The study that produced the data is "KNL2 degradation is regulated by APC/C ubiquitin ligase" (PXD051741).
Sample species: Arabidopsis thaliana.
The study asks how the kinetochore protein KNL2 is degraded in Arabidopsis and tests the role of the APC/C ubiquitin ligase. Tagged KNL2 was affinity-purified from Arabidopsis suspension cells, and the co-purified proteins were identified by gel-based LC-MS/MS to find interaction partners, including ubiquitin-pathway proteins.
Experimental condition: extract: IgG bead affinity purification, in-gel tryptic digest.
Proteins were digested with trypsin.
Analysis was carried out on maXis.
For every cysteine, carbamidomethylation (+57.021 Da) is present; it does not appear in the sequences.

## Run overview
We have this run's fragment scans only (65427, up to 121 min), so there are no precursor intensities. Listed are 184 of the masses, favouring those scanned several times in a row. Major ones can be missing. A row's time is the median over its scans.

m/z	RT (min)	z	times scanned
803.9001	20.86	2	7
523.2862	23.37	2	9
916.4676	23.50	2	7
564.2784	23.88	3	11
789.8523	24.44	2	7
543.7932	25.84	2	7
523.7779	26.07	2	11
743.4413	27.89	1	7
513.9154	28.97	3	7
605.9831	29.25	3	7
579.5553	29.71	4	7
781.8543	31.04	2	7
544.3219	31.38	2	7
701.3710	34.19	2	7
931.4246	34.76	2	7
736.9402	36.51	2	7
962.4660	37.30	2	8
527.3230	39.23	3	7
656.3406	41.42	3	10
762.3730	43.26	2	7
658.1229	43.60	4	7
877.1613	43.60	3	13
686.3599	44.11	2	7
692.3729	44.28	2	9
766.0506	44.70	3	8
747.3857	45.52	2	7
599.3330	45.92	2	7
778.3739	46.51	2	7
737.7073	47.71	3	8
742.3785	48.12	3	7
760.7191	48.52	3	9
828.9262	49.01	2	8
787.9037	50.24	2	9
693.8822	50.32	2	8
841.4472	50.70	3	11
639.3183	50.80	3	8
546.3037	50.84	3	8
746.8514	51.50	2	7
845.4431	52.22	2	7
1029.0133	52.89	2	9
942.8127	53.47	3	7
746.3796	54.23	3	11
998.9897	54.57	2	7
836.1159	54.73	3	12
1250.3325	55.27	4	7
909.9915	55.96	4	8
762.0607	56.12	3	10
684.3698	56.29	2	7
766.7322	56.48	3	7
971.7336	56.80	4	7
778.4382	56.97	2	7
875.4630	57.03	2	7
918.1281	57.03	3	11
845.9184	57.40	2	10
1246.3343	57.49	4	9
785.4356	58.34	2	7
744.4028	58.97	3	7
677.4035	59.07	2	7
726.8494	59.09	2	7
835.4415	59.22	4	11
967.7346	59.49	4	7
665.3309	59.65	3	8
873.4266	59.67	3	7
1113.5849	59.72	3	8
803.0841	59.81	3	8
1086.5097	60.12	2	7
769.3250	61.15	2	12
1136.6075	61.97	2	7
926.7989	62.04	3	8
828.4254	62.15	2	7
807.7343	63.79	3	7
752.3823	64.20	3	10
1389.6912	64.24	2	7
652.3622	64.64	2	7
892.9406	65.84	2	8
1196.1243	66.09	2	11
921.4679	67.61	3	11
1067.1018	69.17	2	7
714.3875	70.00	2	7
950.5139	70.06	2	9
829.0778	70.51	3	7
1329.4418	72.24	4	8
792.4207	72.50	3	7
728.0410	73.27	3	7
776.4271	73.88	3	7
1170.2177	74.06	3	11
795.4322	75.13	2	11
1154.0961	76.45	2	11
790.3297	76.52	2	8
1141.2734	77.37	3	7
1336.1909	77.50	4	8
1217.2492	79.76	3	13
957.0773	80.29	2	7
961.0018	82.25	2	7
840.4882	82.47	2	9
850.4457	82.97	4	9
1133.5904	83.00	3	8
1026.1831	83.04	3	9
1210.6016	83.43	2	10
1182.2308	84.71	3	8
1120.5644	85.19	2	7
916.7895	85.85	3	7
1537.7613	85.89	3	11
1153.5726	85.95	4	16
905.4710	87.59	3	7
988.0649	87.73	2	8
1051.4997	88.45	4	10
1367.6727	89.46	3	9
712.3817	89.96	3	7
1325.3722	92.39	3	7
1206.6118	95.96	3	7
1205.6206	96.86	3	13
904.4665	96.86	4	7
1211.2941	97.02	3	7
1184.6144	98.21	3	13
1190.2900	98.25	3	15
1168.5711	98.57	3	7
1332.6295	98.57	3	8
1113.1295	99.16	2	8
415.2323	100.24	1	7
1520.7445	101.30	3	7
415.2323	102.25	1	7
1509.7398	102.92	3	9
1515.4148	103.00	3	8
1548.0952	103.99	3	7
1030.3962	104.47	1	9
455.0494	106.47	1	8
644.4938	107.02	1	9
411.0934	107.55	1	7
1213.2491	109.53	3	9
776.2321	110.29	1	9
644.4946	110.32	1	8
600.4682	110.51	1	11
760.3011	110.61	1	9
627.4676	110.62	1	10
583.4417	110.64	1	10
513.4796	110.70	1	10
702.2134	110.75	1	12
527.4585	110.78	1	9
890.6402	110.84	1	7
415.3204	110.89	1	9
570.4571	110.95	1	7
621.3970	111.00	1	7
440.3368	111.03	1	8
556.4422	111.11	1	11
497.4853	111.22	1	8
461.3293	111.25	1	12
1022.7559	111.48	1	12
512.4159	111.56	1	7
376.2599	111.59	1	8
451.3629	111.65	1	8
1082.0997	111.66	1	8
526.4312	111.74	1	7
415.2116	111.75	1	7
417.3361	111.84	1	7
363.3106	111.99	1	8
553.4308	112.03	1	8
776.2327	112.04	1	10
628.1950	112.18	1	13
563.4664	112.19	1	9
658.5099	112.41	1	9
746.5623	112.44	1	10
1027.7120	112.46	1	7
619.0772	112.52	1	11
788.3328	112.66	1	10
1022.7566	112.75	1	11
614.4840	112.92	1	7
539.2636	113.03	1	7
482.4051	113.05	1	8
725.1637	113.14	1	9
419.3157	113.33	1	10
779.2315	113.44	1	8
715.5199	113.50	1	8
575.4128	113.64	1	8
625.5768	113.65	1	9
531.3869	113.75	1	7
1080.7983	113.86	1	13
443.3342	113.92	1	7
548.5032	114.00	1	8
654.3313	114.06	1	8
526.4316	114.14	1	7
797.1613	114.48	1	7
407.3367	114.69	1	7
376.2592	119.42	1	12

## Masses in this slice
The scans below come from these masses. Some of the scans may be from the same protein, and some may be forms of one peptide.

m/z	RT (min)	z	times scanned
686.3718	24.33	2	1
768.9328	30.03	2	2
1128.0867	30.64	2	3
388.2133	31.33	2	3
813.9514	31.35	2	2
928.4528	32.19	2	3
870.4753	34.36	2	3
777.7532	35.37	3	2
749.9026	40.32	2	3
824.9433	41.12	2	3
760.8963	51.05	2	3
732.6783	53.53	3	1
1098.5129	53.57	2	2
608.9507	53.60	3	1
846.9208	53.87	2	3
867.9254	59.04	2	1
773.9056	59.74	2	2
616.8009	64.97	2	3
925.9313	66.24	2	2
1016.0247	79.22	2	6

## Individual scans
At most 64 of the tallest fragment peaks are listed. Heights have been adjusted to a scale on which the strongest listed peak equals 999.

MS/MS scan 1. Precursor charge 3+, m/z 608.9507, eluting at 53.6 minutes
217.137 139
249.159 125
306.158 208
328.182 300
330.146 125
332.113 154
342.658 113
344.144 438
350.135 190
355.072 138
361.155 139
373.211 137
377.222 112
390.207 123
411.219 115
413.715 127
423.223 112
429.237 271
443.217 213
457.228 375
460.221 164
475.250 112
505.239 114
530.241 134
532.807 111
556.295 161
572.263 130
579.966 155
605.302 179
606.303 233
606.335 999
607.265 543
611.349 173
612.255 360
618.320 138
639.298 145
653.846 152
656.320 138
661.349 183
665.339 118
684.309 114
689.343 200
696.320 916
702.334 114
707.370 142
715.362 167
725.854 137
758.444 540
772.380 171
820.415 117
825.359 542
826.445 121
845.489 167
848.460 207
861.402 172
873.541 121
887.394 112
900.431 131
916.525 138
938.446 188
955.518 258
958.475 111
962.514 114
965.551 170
Explained peaks: y_3 +FEK 423.223 | y_5 +SE 639.298 | y_6 +G 696.320 | y_7 +E 825.359 | y_8 +L 938.446 | b_3 +IDD 344.144 | b_4 +L 457.228 | b_5 +V 556.295 | b_7 +SE 772.380 | b_8 +D 887.394
Top hit: IDDLVSEDLEGSEFEK (near certain, 99%)
From: Patellin-2 (PATL2, Q56ZI2)

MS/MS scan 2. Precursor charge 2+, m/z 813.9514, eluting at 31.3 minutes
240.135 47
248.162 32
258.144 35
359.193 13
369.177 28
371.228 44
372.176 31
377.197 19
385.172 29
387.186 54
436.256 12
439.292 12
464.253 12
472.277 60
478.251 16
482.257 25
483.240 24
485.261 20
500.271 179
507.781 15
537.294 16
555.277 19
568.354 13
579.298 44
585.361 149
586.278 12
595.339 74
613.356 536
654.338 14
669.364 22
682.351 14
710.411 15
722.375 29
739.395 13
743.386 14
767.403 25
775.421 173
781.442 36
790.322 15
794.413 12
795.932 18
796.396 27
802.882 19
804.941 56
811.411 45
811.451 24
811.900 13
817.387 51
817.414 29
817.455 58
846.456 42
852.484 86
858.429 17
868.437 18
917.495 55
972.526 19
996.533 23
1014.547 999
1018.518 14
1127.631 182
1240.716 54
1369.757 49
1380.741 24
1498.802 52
Explained peaks: y_2 +TK 248.162 | y_4 +TE 478.251 | y_5 +T 579.298 | y_7 +PV 775.421 | y_8 +A 846.456 | y_9 +A 917.495 | y_10 +P 1014.547 | y_10++ 507.781 | y_11 +L 1127.631 | y_12 +I 1240.716 | y_13 +E 1369.757 | y_14 +E 1498.802 | b_2 +KE 258.144 | b_3 +E 387.186 | b_4 +I 500.271 | b_5 +L 613.356 | b_6 +P 710.411 | b_7 +A 781.442 | b_8 +A 852.484 | y_10-H2O 996.533 | b_2-H2O 240.135 | b_3-H2O 369.177 | b_4-H2O 482.257 | b_4-NH3 483.240 | b_5-H2O 595.339 | a_3 359.193 | a_4 472.277 | a_5 585.361 | precursor-H2O++ 804.941 | internal EEI 372.176 | internal PAAPV 436.256 | internal EEIL 485.261
Top hit: KEEILPAAPVTTETK (near certain, 99%)
From: Patellin-2 (PATL2, Q56ZI2)

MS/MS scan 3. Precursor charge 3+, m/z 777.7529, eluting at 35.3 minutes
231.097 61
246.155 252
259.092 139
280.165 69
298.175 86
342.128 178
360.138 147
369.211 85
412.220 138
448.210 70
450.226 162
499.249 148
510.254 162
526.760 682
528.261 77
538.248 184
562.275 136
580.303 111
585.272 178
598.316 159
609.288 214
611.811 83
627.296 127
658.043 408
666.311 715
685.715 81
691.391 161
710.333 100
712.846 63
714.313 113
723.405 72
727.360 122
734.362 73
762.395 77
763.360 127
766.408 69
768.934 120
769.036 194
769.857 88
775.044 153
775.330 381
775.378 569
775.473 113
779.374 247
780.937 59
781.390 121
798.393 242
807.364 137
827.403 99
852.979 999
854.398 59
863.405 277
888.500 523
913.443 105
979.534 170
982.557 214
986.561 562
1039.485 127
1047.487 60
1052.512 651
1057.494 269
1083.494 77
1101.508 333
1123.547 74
Explained peaks: y_10 982.557 | y_15++ 768.934 | y_17++ +PA 852.979 | y_18++ +A 888.500 | y_20++ +PV 986.561 | y_20+++ 658.043 | b_2 +EE 259.092 | b_3 +T 360.138 | b_6 +PVA 627.296 | b_3-H2O 342.128 | b_5-H2O 538.248 | b_6-H2O 609.288 | a_2 231.097 | internal TPV-H2O 280.165 | internal TPV 298.175 | internal TPVA 369.211
Top hit: EETPVAPAPVETKPAAPVVAETK (very likely, 90%)
From: Patellin-2 (PATL2, Q56ZI2)

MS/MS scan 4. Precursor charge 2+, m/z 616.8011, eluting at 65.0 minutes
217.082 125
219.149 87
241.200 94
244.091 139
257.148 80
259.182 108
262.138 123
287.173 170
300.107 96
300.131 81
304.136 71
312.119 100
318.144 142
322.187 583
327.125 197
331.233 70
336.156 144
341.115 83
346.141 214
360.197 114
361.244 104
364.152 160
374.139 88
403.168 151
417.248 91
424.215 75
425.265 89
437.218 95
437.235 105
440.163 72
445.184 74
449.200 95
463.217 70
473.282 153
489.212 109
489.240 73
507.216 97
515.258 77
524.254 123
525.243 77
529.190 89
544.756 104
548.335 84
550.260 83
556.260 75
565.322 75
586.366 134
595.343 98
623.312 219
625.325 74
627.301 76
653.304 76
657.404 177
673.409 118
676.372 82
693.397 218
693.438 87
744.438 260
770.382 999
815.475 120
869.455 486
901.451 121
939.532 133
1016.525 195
Explained peaks: y_2 +FR 322.187 | y_3 +D 437.218 | y_4 +S 524.254 | y_5 +V 623.312 | y_6 +F 770.382 | y_7 +V 869.455 | y_8 +F 1016.525 | b_2 +(ac)-SS 217.082 | b_3 +F 364.152 | b_4 +V 463.217 | y_4-NH3 507.216 | b_3-H2O 346.141 | a_3 336.156 | internal FVSD 449.200
Top hit: (ac)-SSFVFVSDFR (very likely, 85%)
From: Patellin-2 (PATL2, Q56ZI2) (or a close relative)

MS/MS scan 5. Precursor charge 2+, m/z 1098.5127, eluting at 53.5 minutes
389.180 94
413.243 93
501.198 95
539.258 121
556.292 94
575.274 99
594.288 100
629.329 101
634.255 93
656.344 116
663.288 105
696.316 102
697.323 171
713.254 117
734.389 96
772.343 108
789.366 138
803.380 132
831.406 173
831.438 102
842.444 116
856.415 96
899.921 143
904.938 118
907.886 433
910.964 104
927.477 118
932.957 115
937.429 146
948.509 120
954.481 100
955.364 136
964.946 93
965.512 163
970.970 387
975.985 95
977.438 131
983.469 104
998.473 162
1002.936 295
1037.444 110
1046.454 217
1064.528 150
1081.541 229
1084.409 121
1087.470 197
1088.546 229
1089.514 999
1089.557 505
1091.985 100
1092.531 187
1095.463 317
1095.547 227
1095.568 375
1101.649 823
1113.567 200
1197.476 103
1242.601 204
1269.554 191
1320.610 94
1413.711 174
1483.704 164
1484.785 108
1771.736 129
Explained peaks: y_6 696.316 | y_11 1269.554 | b_8 927.477 | b_6-H2O 697.323 | b_13-NH3 1483.704 | precursor-H2O++ 1089.514
Top hit: ENKIDDLVSEDLEGSEFEK (toss-up, 60%)
From: Patellin-2 (PATL2, Q56ZI2), if the peptide is right

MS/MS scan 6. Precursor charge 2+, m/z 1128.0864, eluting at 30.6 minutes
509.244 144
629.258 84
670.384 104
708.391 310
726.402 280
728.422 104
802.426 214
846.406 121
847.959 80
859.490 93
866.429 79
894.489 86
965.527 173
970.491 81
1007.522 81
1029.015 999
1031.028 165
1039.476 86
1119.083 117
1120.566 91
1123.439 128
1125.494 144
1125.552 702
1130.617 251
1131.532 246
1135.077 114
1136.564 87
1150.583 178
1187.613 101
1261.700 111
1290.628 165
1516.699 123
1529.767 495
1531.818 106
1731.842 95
Explained peaks: y_11 1290.628 | y_14 +PAA 1529.767 | y_16 +TT 1731.842 | y_16++ 866.429 | y_19++ +PVE 1029.015 | b_7 726.402 | b_9 +PA 894.489 | b_10 +A 965.527 | b_7-H2O 708.391 | precursor-H2O++ 1119.083
Top hit: VVPVETTPAAPVTTETKEEEK (very likely, 90%)
From: Patellin-2 (PATL2, Q56ZI2)

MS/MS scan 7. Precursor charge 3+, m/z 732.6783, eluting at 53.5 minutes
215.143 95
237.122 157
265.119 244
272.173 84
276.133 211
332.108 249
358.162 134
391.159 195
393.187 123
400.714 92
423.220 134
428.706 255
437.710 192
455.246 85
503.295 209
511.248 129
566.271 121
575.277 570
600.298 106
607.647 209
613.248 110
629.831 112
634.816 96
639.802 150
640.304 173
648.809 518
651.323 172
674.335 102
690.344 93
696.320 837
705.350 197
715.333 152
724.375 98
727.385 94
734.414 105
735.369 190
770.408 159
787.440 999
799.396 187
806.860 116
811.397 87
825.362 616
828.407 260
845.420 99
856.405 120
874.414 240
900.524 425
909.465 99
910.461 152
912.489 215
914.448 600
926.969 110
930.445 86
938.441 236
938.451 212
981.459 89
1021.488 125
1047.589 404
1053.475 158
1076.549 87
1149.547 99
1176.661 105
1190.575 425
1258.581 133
Compared with scan 1, the neutral mass is about 371.18 Da heavier. Shared peaks include that scan's y_3, y_6, y_7 and y_8. Moved by the same mass: scan 1's b_3 to 715.333 (b_6 here), b_4 to 828.407 (b_7 here), b_8 to 1258.581 (b_11 here).
Explained peaks: y_3 +FEK 423.220 | y_6 +GSE 696.320 | y_7 +E 825.362 | y_8 +L 938.451 | y_9 +D 1053.475 | b_5 600.298 | b_6 +D 715.333 | b_6++ 358.162 | b_7 +L 828.407 | b_11 1258.581 | b_7-NH3 811.397 | b_8-H2O 909.465 | b_8-NH3 910.461 | b_8-H2O++ 455.246 | internal SED 332.108
Top hit: ENKIDDLVSEDLEGSEFEK (very likely, 90%)
From: Patellin-2 (PATL2, Q56ZI2)
Probable second peptide in the scan: FQDYLFENVYK, charge 2, m/z 733.35; its peaks: b_2 276.133 | b_3 391.159 | y_6 799.396 | y_7 912.489 | y_9 1190.575

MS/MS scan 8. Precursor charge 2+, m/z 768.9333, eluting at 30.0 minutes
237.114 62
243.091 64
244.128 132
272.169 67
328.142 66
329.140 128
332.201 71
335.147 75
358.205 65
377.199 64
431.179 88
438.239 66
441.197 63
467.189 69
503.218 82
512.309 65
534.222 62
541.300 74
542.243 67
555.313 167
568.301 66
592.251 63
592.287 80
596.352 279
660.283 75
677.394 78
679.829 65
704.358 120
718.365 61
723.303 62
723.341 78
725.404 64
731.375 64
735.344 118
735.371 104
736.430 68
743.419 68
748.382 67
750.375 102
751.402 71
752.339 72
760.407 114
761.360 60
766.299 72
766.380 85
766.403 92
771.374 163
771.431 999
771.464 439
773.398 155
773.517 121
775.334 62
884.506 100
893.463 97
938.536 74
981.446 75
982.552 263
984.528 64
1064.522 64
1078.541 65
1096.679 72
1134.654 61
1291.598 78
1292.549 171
Explained peaks: y_3 +ETK 377.199 | y_7 743.419 | y_10 +PAA 982.552 | b_5 555.313 | precursor-NH3++ 760.407
Top hit: PVETKPAAPVVAETK (long shot, 30%)
From: Patellin-2 (PATL2, Q56ZI2), if the peptide is right

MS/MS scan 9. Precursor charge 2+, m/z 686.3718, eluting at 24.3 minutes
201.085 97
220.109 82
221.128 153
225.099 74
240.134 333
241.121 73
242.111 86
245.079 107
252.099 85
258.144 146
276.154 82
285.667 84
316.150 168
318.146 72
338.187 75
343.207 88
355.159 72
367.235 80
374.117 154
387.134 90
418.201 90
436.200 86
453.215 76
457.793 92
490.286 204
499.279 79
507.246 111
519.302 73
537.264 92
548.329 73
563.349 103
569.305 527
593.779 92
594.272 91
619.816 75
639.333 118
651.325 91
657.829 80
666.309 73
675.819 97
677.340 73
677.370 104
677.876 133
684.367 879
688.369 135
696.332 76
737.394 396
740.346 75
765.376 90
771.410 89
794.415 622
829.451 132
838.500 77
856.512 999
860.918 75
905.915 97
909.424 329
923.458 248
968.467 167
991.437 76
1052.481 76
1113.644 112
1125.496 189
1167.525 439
Explained peaks: y_2 +EK 276.154 | y_4 +TI 490.286 | y_8 856.512 | y_10 +EK 1113.644 | y_2-H2O 258.144 | y_8-H2O 838.500 | y_10-H2O++ 548.329 | b_6-H2O 666.309 | b_7-H2O 765.376 | precursor-H2O++ 677.370 | precursor-H2O++ 13C 677.876
Top hit: EEEKPAVVTIEK (very likely, 90%)
From: Patellin-2 (PATL2, Q56ZI2)

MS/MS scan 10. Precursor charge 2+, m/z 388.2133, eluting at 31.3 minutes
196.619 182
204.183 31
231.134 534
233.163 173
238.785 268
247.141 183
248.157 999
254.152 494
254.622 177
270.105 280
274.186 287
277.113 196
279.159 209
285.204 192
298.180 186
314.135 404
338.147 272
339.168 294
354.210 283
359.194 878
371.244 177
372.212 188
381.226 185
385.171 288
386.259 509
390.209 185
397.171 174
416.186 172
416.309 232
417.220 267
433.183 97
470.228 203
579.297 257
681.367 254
Explained peaks: y_2 +TK 248.157 | y_5 +TTE 579.297 | b_3 +PVT 298.180 | y_2-NH3 231.134 | y_3-H2O 359.194
Top hit: PVTTETK (very likely, 85%)
From: Patellin-2 (PATL2, Q56ZI2)

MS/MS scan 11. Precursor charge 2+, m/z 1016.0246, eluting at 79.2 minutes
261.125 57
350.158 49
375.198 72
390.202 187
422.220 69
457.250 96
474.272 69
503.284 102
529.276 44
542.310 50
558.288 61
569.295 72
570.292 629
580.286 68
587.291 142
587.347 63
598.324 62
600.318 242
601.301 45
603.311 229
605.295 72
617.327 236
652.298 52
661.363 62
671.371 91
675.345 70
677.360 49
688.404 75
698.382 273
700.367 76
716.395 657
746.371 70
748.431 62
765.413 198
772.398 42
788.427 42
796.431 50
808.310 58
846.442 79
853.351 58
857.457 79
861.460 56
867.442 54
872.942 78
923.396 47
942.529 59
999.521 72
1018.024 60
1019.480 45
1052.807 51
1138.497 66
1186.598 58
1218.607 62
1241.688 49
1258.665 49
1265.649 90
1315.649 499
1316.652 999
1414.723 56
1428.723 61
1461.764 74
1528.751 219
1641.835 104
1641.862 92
Explained peaks: y_4 570.292 | y_6 +YI 846.442 | y_8 +WW 1218.607 | y_9 +P 1315.649 | y_10 +V 1414.723 | y_11 +N 1528.751 | y_12 +I 1641.835 | b_3 +ELF 390.202 | b_4 +I 503.284 | b_5 +N 617.327 | b_6 +V 716.395 | b_8 +PW 999.521 | b_11 +WYI 1461.764 | y_8-NH3++ 601.301 | b_6-H2O 698.382 | b_7-NH3 796.431 | a_6 688.404 | internal PY 261.125 | internal FINV 474.272
Top hit: ELFINVPWWYIPYYK (near certain, 99%)
From: Patellin-2 (PATL2, Q56ZI2) (or a close relative)

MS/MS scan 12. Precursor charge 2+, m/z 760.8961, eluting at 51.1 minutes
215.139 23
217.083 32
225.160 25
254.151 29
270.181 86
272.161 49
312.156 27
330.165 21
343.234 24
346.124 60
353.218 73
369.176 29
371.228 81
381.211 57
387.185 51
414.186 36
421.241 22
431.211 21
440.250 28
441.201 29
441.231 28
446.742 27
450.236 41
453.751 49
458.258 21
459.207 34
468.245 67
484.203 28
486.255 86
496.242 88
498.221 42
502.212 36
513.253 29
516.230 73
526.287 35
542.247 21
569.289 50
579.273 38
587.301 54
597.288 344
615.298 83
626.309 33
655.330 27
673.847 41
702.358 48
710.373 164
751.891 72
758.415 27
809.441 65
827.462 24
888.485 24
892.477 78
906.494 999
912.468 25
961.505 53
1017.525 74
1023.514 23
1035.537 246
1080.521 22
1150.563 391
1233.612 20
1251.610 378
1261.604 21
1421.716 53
Explained peaks: y_3 +SFK 381.211 | y_4 +D 496.242 | y_5 +T 597.288 | y_6 +I 710.373 | y_7 +V 809.441 | y_8 +P 906.494 | y_8++ 453.751 | y_9 +E 1035.537 | y_10 +D 1150.563 | y_11 +T 1251.610 | y_11++ 626.309 | y_13 +GL 1421.716 | b_3 +VGL 270.181 | b_4 +T 371.228 | b_5 +D 486.255 | b_6 +E 615.298 | y_5-H2O 579.273 | y_8-H2O 888.485 | y_9-H2O 1017.525 | y_12-H2O++ 673.847 | y_13-H2O++ 702.358 | b_4-H2O 353.218 | b_5-H2O 468.245 | a_4 343.234 | a_5 458.258 | a_6 587.301 | precursor-H2O++ 751.891 | internal LT 215.139 | internal TD 217.083 | internal GLT-H2O 254.151 | internal GLT 272.161 | internal LTD-H2O 312.156 | internal LTD 330.165 | internal TDE 346.124 | internal GLTD 387.185 | internal DEPV 441.201 | internal LTDE 459.207 | internal PVITD 526.287
Top hit: VGLTDEPVITDSFK (near certain, 99%)
From: Patellin-2 (PATL2, Q56ZI2)

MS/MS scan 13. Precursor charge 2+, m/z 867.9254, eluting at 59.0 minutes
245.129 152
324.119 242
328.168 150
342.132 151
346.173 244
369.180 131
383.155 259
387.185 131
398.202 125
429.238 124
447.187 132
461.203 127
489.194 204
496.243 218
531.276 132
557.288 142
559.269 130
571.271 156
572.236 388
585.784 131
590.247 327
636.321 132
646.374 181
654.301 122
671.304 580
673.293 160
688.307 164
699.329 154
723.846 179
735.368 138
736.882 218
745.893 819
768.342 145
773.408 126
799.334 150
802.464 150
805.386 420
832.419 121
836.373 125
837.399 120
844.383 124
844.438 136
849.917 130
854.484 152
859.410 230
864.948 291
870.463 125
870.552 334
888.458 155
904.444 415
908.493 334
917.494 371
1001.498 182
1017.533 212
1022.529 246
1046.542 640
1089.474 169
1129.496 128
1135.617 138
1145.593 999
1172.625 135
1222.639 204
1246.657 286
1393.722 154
Explained peaks: y_6 646.374 | y_8 +GV 802.464 | y_9 +D 917.494 | y_10 +E 1046.542 | y_11 +V 1145.593 | y_12 +T 1246.657 | y_13 +F 1393.722 | y_14++ +P 745.893 | b_3 +(ac)-DSP 342.132 | b_4 +F 489.194 | b_5 +T 590.247 | b_10 1089.474 | y_14-H2O++ 736.882 | b_3-H2O 324.119 | b_5-H2O 572.236 | b_6-H2O 671.304 | a_4 461.203 | precursor-NH3++ 859.410 | internal PF 245.129 | internal PFT-H2O 328.168 | internal PFT 346.173 | internal GVTE 387.185
Top hit: (ac)-DSPFTVEDGVTEAVVK (very likely, 90%)
From: Patellin-2 (PATL2, Q56ZI2)

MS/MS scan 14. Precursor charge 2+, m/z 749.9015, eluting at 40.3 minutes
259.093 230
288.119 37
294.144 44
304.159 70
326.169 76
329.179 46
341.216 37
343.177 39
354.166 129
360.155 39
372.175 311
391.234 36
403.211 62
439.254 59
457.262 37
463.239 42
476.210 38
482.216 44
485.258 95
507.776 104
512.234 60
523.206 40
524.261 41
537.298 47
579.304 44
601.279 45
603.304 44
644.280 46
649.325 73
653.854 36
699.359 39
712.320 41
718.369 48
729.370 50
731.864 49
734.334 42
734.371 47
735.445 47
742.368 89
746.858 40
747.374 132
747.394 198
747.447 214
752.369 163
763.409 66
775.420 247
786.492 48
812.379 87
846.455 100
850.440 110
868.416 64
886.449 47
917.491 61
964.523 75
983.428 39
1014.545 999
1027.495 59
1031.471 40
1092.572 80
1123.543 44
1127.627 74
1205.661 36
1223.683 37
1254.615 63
Against scan 2, this peptide measures about 128.10 Da lighter. Shared peaks include that scan's y_5, y_7, y_8, y_9, y_10, y_10++ and y_11. Shifted by that mass: scan 2's b_3 to 259.093 (b_2 here), b_4 to 372.175 (b_3 here), b_5 to 485.258 (b_4 here).
Explained peaks: y_5 579.304 | y_7 +PV 775.420 | y_8 +A 846.455 | y_9 +A 917.491 | y_10 +P 1014.545 | y_10++ 507.776 | y_11 +L 1127.627 | b_2 +EE 259.093 | b_3 +I 372.175 | b_4 +L 485.258 | y_12-NH3 1223.683 | b_3-H2O 354.166 | a_4 457.262
Top hit: EEILPAAPVTTETK (near certain, 99%)
From: Patellin-2 (PATL2, Q56ZI2)

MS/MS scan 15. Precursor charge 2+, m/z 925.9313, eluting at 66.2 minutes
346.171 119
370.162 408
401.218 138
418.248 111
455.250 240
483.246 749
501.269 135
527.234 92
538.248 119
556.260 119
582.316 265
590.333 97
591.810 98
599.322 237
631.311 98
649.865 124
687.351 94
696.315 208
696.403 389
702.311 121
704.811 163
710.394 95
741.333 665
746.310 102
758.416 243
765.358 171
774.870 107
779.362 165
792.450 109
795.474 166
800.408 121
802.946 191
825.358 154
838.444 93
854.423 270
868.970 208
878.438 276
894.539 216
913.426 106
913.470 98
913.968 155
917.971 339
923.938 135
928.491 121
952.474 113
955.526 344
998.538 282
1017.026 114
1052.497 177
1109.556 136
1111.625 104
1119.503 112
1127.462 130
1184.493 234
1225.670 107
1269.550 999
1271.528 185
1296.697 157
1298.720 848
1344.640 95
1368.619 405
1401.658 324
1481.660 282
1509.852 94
Explained peaks: y_6 696.315 | y_7 +E 825.358 | y_9++ +DL 527.234 | y_11 +SE 1269.550 | y_12 +V 1368.619 | b_3 +(+26)-IDD 370.162 | b_4 +L 483.246 | b_5 +V 582.316 | b_8 +SED 913.426 | a_4 455.250
Top hit: (+26)-IDDLVSEDLEGSEFEK (toss-up, 40%)
From: Patellin-2 (PATL2, Q56ZI2), if the peptide is right

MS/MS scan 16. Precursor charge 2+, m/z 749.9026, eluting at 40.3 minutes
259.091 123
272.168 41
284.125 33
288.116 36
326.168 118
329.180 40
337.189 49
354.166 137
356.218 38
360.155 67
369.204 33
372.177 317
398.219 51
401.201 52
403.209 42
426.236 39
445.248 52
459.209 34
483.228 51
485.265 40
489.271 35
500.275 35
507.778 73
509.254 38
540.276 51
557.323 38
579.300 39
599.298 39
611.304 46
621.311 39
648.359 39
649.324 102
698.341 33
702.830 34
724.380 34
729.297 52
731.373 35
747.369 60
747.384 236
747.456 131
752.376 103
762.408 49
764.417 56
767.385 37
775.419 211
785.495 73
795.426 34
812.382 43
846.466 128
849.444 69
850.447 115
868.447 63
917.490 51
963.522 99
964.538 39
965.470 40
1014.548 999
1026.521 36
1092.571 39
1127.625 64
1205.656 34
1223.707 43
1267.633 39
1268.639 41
Same precursor as scan 14 and at about the same time. The peaks in common include scan 14's b_4, y_5, y_7, y_8, y_9, y_10, y_10++ and y_11.
Explained peaks: y_5 579.300 | y_7 +PV 775.419 | y_8 +A 846.466 | y_9 +A 917.490 | y_10 +P 1014.548 | y_10++ 507.778 | y_11 +L 1127.625 | b_2 +EE 259.091 | b_3 +I 372.177 | b_4 +L 485.265 | b_7 +PAA 724.380 | y_12-NH3 1223.707 | b_3-H2O 354.166 | internal PAAP 337.189 | internal EIL 356.218
Top hit: EEILPAAPVTTETK (near certain, 99%)
From: Patellin-2 (PATL2, Q56ZI2)

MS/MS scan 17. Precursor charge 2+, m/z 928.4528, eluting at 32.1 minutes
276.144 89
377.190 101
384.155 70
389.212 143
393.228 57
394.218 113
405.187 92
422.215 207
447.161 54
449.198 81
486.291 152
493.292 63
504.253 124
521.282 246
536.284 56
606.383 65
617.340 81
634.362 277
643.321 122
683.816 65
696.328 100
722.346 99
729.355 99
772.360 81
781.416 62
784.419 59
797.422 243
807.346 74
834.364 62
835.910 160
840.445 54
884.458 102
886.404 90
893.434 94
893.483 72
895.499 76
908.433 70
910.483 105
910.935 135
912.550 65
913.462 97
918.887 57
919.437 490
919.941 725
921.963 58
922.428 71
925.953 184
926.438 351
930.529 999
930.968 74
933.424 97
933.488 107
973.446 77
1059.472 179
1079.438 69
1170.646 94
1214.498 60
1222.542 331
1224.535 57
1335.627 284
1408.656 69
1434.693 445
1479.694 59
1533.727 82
Explained peaks: y_3 +QNK 389.212 | y_4 +F 536.284 | y_6 +GE 722.346 | y_9 +SSY 1059.472 | y_10 +Y 1222.542 | y_11 +I 1335.627 | y_12 +V 1434.693 | y_14++ +HV 835.910 | b_4 422.215 | b_5 +V 521.282 | b_6 +I 634.362 | b_7 +Y 797.422 | b_8 +S 884.458 | b_4-NH3 405.187 | b_5-NH3 504.253 | b_6-NH3 617.340 | a_4 394.218 | precursor-H2O++ 919.437 | precursor-NH3++ 919.941
Top hit: QGHVVIYSSYGEFQNK (near certain, 99%)
From: Patellin-2 (PATL2, Q56ZI2)

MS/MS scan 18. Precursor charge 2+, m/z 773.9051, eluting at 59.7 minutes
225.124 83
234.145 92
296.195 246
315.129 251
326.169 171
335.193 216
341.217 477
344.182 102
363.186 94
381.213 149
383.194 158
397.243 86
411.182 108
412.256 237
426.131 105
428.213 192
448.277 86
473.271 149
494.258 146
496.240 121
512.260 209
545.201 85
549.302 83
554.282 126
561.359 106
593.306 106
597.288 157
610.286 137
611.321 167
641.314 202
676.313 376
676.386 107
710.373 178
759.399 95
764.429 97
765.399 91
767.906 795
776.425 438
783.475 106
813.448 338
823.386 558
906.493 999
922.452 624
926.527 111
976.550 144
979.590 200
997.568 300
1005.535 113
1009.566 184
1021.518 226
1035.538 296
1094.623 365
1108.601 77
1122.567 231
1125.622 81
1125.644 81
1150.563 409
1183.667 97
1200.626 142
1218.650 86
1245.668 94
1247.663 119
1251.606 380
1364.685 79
Against scan 12, this peptide measures about 26.02 Da heavier. Recurring here: that scan's y_3, y_4, y_5, y_6, y_8, y_9, y_10 and y_11. Shifted by that mass: that scan's b_3 to 296.195, b_4 to 397.243, b_6 to 641.314.
Explained peaks: y_3 +SFK 381.213 | y_4 +D 496.240 | y_5 +T 597.288 | y_6 +I 710.373 | y_8 +PV 906.493 | y_9 +E 1035.538 | y_10 +D 1150.563 | y_11 +T 1251.606 | y_12 +L 1364.685 | b_3 +(+26)-VGL 296.195 | b_4 +T 397.243 | b_6 +DE 641.314 | b_5-H2O 494.258 | precursor-NH3++ 765.399 | internal EPV 326.169
Top hit: (+26)-VGLTDEPVITDSFK (very likely, 85%)
From: Patellin-2 (PATL2, Q56ZI2)

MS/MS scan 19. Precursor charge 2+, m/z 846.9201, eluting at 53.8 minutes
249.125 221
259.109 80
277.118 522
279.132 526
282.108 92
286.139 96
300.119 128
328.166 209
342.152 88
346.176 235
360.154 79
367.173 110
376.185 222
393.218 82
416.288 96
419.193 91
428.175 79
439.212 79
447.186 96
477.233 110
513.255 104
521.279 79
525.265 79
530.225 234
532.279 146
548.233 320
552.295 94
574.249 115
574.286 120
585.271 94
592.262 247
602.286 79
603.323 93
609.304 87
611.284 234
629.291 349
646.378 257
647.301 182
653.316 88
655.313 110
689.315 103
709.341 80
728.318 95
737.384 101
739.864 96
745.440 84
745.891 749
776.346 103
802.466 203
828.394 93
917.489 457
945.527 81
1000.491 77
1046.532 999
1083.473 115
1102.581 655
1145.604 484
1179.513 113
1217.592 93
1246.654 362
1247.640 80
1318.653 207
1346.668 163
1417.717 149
Relative to scan 13, the neutral mass is about 42.01 Da lighter. The peaks in common include scan 13's y_6, y_8, y_9, y_10, y_11, y_12 and y_14++. Shifted by that mass: that scan's b_3 to 300.119, b_4 to 447.186, b_5 to 548.233.
Explained peaks: y_4 416.288 | y_6 +TE 646.378 | y_7 +V 745.440 | y_8 +G 802.466 | y_9 +D 917.489 | y_10 +E 1046.532 | y_11 +V 1145.604 | y_12 +T 1246.654 | y_14++ +PF 745.891 | b_3 +DSP 300.119 | b_4 +F 447.186 | b_5 +T 548.233 | b_6 +V 647.301 | b_7 +E 776.346 | y_8-NH3++ 393.218 | y_14-NH3++ 737.384 | b_3-H2O 282.108 | b_5-H2O 530.225 | b_6-H2O 629.291 | a_4 419.193 | internal FT 249.125 | internal PFT-H2O 328.166 | internal PFT 346.176 | internal PFTVE 574.286
Top hit: DSPFTVEDGVTEAVVK (near certain, 99%)
From: Patellin-2 (PATL2, Q56ZI2)
Probable second peptide in the scan: FEVTDPASEEVVLMK, charge 2, m/z 847.42; its peaks: b_2 277.118 | b_3 376.185 | b_4 477.233 | b_5 592.262 | b_6 689.315 | y_10 1102.581 | y_12 1318.653 | y_13 1417.717

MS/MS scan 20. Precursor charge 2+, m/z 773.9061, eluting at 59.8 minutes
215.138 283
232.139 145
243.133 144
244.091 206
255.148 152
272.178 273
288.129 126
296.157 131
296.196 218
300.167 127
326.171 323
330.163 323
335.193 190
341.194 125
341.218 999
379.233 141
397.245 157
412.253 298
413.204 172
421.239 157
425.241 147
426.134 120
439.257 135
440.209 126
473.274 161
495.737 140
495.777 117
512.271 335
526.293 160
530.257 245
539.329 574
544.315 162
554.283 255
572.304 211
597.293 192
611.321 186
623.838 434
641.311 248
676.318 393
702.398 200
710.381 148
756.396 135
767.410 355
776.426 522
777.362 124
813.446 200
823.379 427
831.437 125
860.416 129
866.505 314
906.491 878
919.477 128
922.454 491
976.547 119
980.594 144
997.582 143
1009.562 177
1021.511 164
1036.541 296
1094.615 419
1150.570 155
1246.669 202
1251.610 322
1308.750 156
Explained peaks: y_5 597.293 | y_6 +I 710.381 | y_8 +PV 906.491 | y_10 +DE 1150.570 | y_11 +T 1251.610 | b_3 +(+26)-VGL 296.196 | b_4 +T 397.245 | b_5 +D 512.271 | b_6 +E 641.311 | b_4-H2O 379.233
Top hit: (+26)-VGLTDEPVITDSFK (long shot, 35%)
From: Patellin-2 (PATL2, Q56ZI2), if the peptide is right

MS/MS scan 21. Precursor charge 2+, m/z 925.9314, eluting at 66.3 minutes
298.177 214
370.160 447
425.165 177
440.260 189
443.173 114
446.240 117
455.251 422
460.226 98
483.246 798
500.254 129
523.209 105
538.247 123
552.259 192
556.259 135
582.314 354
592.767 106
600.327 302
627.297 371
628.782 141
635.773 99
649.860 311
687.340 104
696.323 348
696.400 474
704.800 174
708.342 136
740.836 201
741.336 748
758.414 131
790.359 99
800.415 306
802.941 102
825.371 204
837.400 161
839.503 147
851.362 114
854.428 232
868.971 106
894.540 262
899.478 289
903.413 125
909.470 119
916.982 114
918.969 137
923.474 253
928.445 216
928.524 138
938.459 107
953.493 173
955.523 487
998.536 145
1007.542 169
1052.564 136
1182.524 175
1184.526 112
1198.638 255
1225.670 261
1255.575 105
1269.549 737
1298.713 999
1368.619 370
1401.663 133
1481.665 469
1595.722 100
Against scan 1, this peptide measures about 26.02 Da heavier. Shared peaks include that scan's y_6, y_7 and y_8. Shifted by that mass: scan 1's b_3 to 370.160, b_4 to 483.246, b_5 to 582.314.
Explained peaks: y_4 552.259 | y_6 +GS 696.323 | y_7 +E 825.371 | y_8 +L 938.459 | y_10 +ED 1182.524 | y_11 +S 1269.549 | y_12 +V 1368.619 | b_3 +(+26)-IDD 370.160 | b_4 +L 483.246 | b_5 +V 582.314 | y_14-NH3++ 790.359 | a_4 455.251
Top hit: (+26)-IDDLVSEDLEGSEFEK (very likely, 90%)
From: Patellin-2 (PATL2, Q56ZI2)

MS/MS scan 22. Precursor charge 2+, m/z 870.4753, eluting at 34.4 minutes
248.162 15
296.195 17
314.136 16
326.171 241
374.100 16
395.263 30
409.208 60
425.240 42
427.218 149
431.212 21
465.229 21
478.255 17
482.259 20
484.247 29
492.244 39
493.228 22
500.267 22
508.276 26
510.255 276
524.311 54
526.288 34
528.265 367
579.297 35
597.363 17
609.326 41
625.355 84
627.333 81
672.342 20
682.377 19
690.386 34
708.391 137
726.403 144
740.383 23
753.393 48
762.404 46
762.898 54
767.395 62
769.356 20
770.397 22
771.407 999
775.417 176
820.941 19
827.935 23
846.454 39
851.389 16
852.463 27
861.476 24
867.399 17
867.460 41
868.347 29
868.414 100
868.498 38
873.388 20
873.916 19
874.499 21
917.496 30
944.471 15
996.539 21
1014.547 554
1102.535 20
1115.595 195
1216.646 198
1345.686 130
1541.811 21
Compared with scan 6, the neutral mass is about 515.22 Da lighter. Shared peaks include that scan's b_7. Moved by the same mass, divided by the ion's charge: scan 6's y_11 to 775.417 (y_7 here), y_14 to 1014.547 (y_10 here), y_16 to 1216.646 (y_12 here), y_19++ to 771.407 (y_15++ here).
Explained peaks: y_2 +TK 248.162 | y_4 +TE 478.255 | y_5 +T 579.297 | y_7 +PV 775.417 | y_8 +A 846.454 | y_9 +A 917.496 | y_10 +P 1014.547 | y_11 +T 1115.595 | y_12 +T 1216.646 | y_13 +E 1345.686 | y_15 +PV 1541.811 | y_15++ 771.407 | y_16++ +V 820.941 | b_3 +VVP 296.195 | b_4 +V 395.263 | b_5 +E 524.311 | b_6 +T 625.355 | b_7 +T 726.403 | y_10-H2O 996.539 | y_15-H2O++ 762.404 | y_15-NH3++ 762.898 | b_7-H2O 708.391 | a_6 597.363 | precursor-H2O++ 861.476 | internal PVE 326.171 | internal VPVE 425.240 | internal PVET 427.218 | internal VETT 431.212 | internal PVETT 528.265
Top hit: VVPVETTPAAPVTTETK (near certain, 99%)
From: Patellin-2 (PATL2, Q56ZI2)

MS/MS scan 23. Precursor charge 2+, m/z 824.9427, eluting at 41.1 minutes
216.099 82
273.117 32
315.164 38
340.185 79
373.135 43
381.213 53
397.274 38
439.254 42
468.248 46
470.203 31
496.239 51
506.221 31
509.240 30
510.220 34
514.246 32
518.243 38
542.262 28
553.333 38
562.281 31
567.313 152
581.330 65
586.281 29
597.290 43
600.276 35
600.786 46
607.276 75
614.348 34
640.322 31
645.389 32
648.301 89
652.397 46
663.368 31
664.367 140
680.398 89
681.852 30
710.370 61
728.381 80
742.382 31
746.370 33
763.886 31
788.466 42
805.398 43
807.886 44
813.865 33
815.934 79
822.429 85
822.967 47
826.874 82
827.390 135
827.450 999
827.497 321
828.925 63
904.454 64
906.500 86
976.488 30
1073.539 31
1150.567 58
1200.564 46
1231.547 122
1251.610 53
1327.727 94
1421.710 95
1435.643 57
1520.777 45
Compared with scan 12, the neutral mass is about 128.09 Da heavier. The peaks in common include that scan's y_3, y_4, y_5, y_6, y_8, y_10, y_11 and y_13. Shifted by that mass: scan 12's b_5 to 614.348 (b_6 here).
Explained peaks: y_3 +SFK 381.213 | y_4 +D 496.239 | y_5 +T 597.290 | y_6 +I 710.370 | y_8 +PV 906.500 | y_10 +DE 1150.567 | y_11 +T 1251.610 | y_13 +GL 1421.710 | y_14 +V 1520.777 | b_6 614.348 | b_8-H2O 822.429 | precursor-H2O++ 815.934
Top hit: KVGLTDEPVITDSFK (near certain, 99%)
From: Patellin-2 (PATL2, Q56ZI2)

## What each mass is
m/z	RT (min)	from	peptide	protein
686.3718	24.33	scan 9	EEEKPAVVTIEK	PATL2
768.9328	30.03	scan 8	PVETKPAAPVVAETK (only a guess)	PATL2, if the peptide is right
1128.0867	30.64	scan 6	VVPVETTPAAPVTTETKEEEK	PATL2
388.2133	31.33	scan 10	PVTTETK	PATL2
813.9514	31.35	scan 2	KEEILPAAPVTTETK	PATL2
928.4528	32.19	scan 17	QGHVVIYSSYGEFQNK	PATL2
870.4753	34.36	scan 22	VVPVETTPAAPVTTETK	PATL2
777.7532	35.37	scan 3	EETPVAPAPVETKPAAPVVAETK	PATL2
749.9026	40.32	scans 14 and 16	EEILPAAPVTTETK	PATL2
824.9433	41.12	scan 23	KVGLTDEPVITDSFK	PATL2
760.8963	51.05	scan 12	VGLTDEPVITDSFK	PATL2
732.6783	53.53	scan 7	ENKIDDLVSEDLEGSEFEK	PATL2
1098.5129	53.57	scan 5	ENKIDDLVSEDLEGSEFEK (uncertain)	PATL2, if the peptide is right
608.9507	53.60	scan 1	IDDLVSEDLEGSEFEK	PATL2
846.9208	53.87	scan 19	DSPFTVEDGVTEAVVK	PATL2
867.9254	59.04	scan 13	(ac)-DSPFTVEDGVTEAVVK	PATL2
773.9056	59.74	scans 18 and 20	(+26)-VGLTDEPVITDSFK	PATL2
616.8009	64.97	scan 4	(ac)-SSFVFVSDFR	PATL2 (or a close relative)
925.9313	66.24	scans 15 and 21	(+26)-IDDLVSEDLEGSEFEK	PATL2
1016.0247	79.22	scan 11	ELFINVPWWYIPYYK	PATL2 (or a close relative)

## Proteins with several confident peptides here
- Scans 1, 2, 3, 4, 6, 7, 9, 10, 11, 12, 13, 14, 16, 17, 18, 19, 21, 22 and 23: 15 peptides of Patellin-2 (PATL2, Q56ZI2). These scans cover residues 188-225, 230-250, 303-314, 395-413, 423-438, 473-482, 514-528, 574-589 and 640-654 of its 683 residues. 2 of the peptides could also come from a close relative. Scans 5, 8, 15 and 20 may belong here too.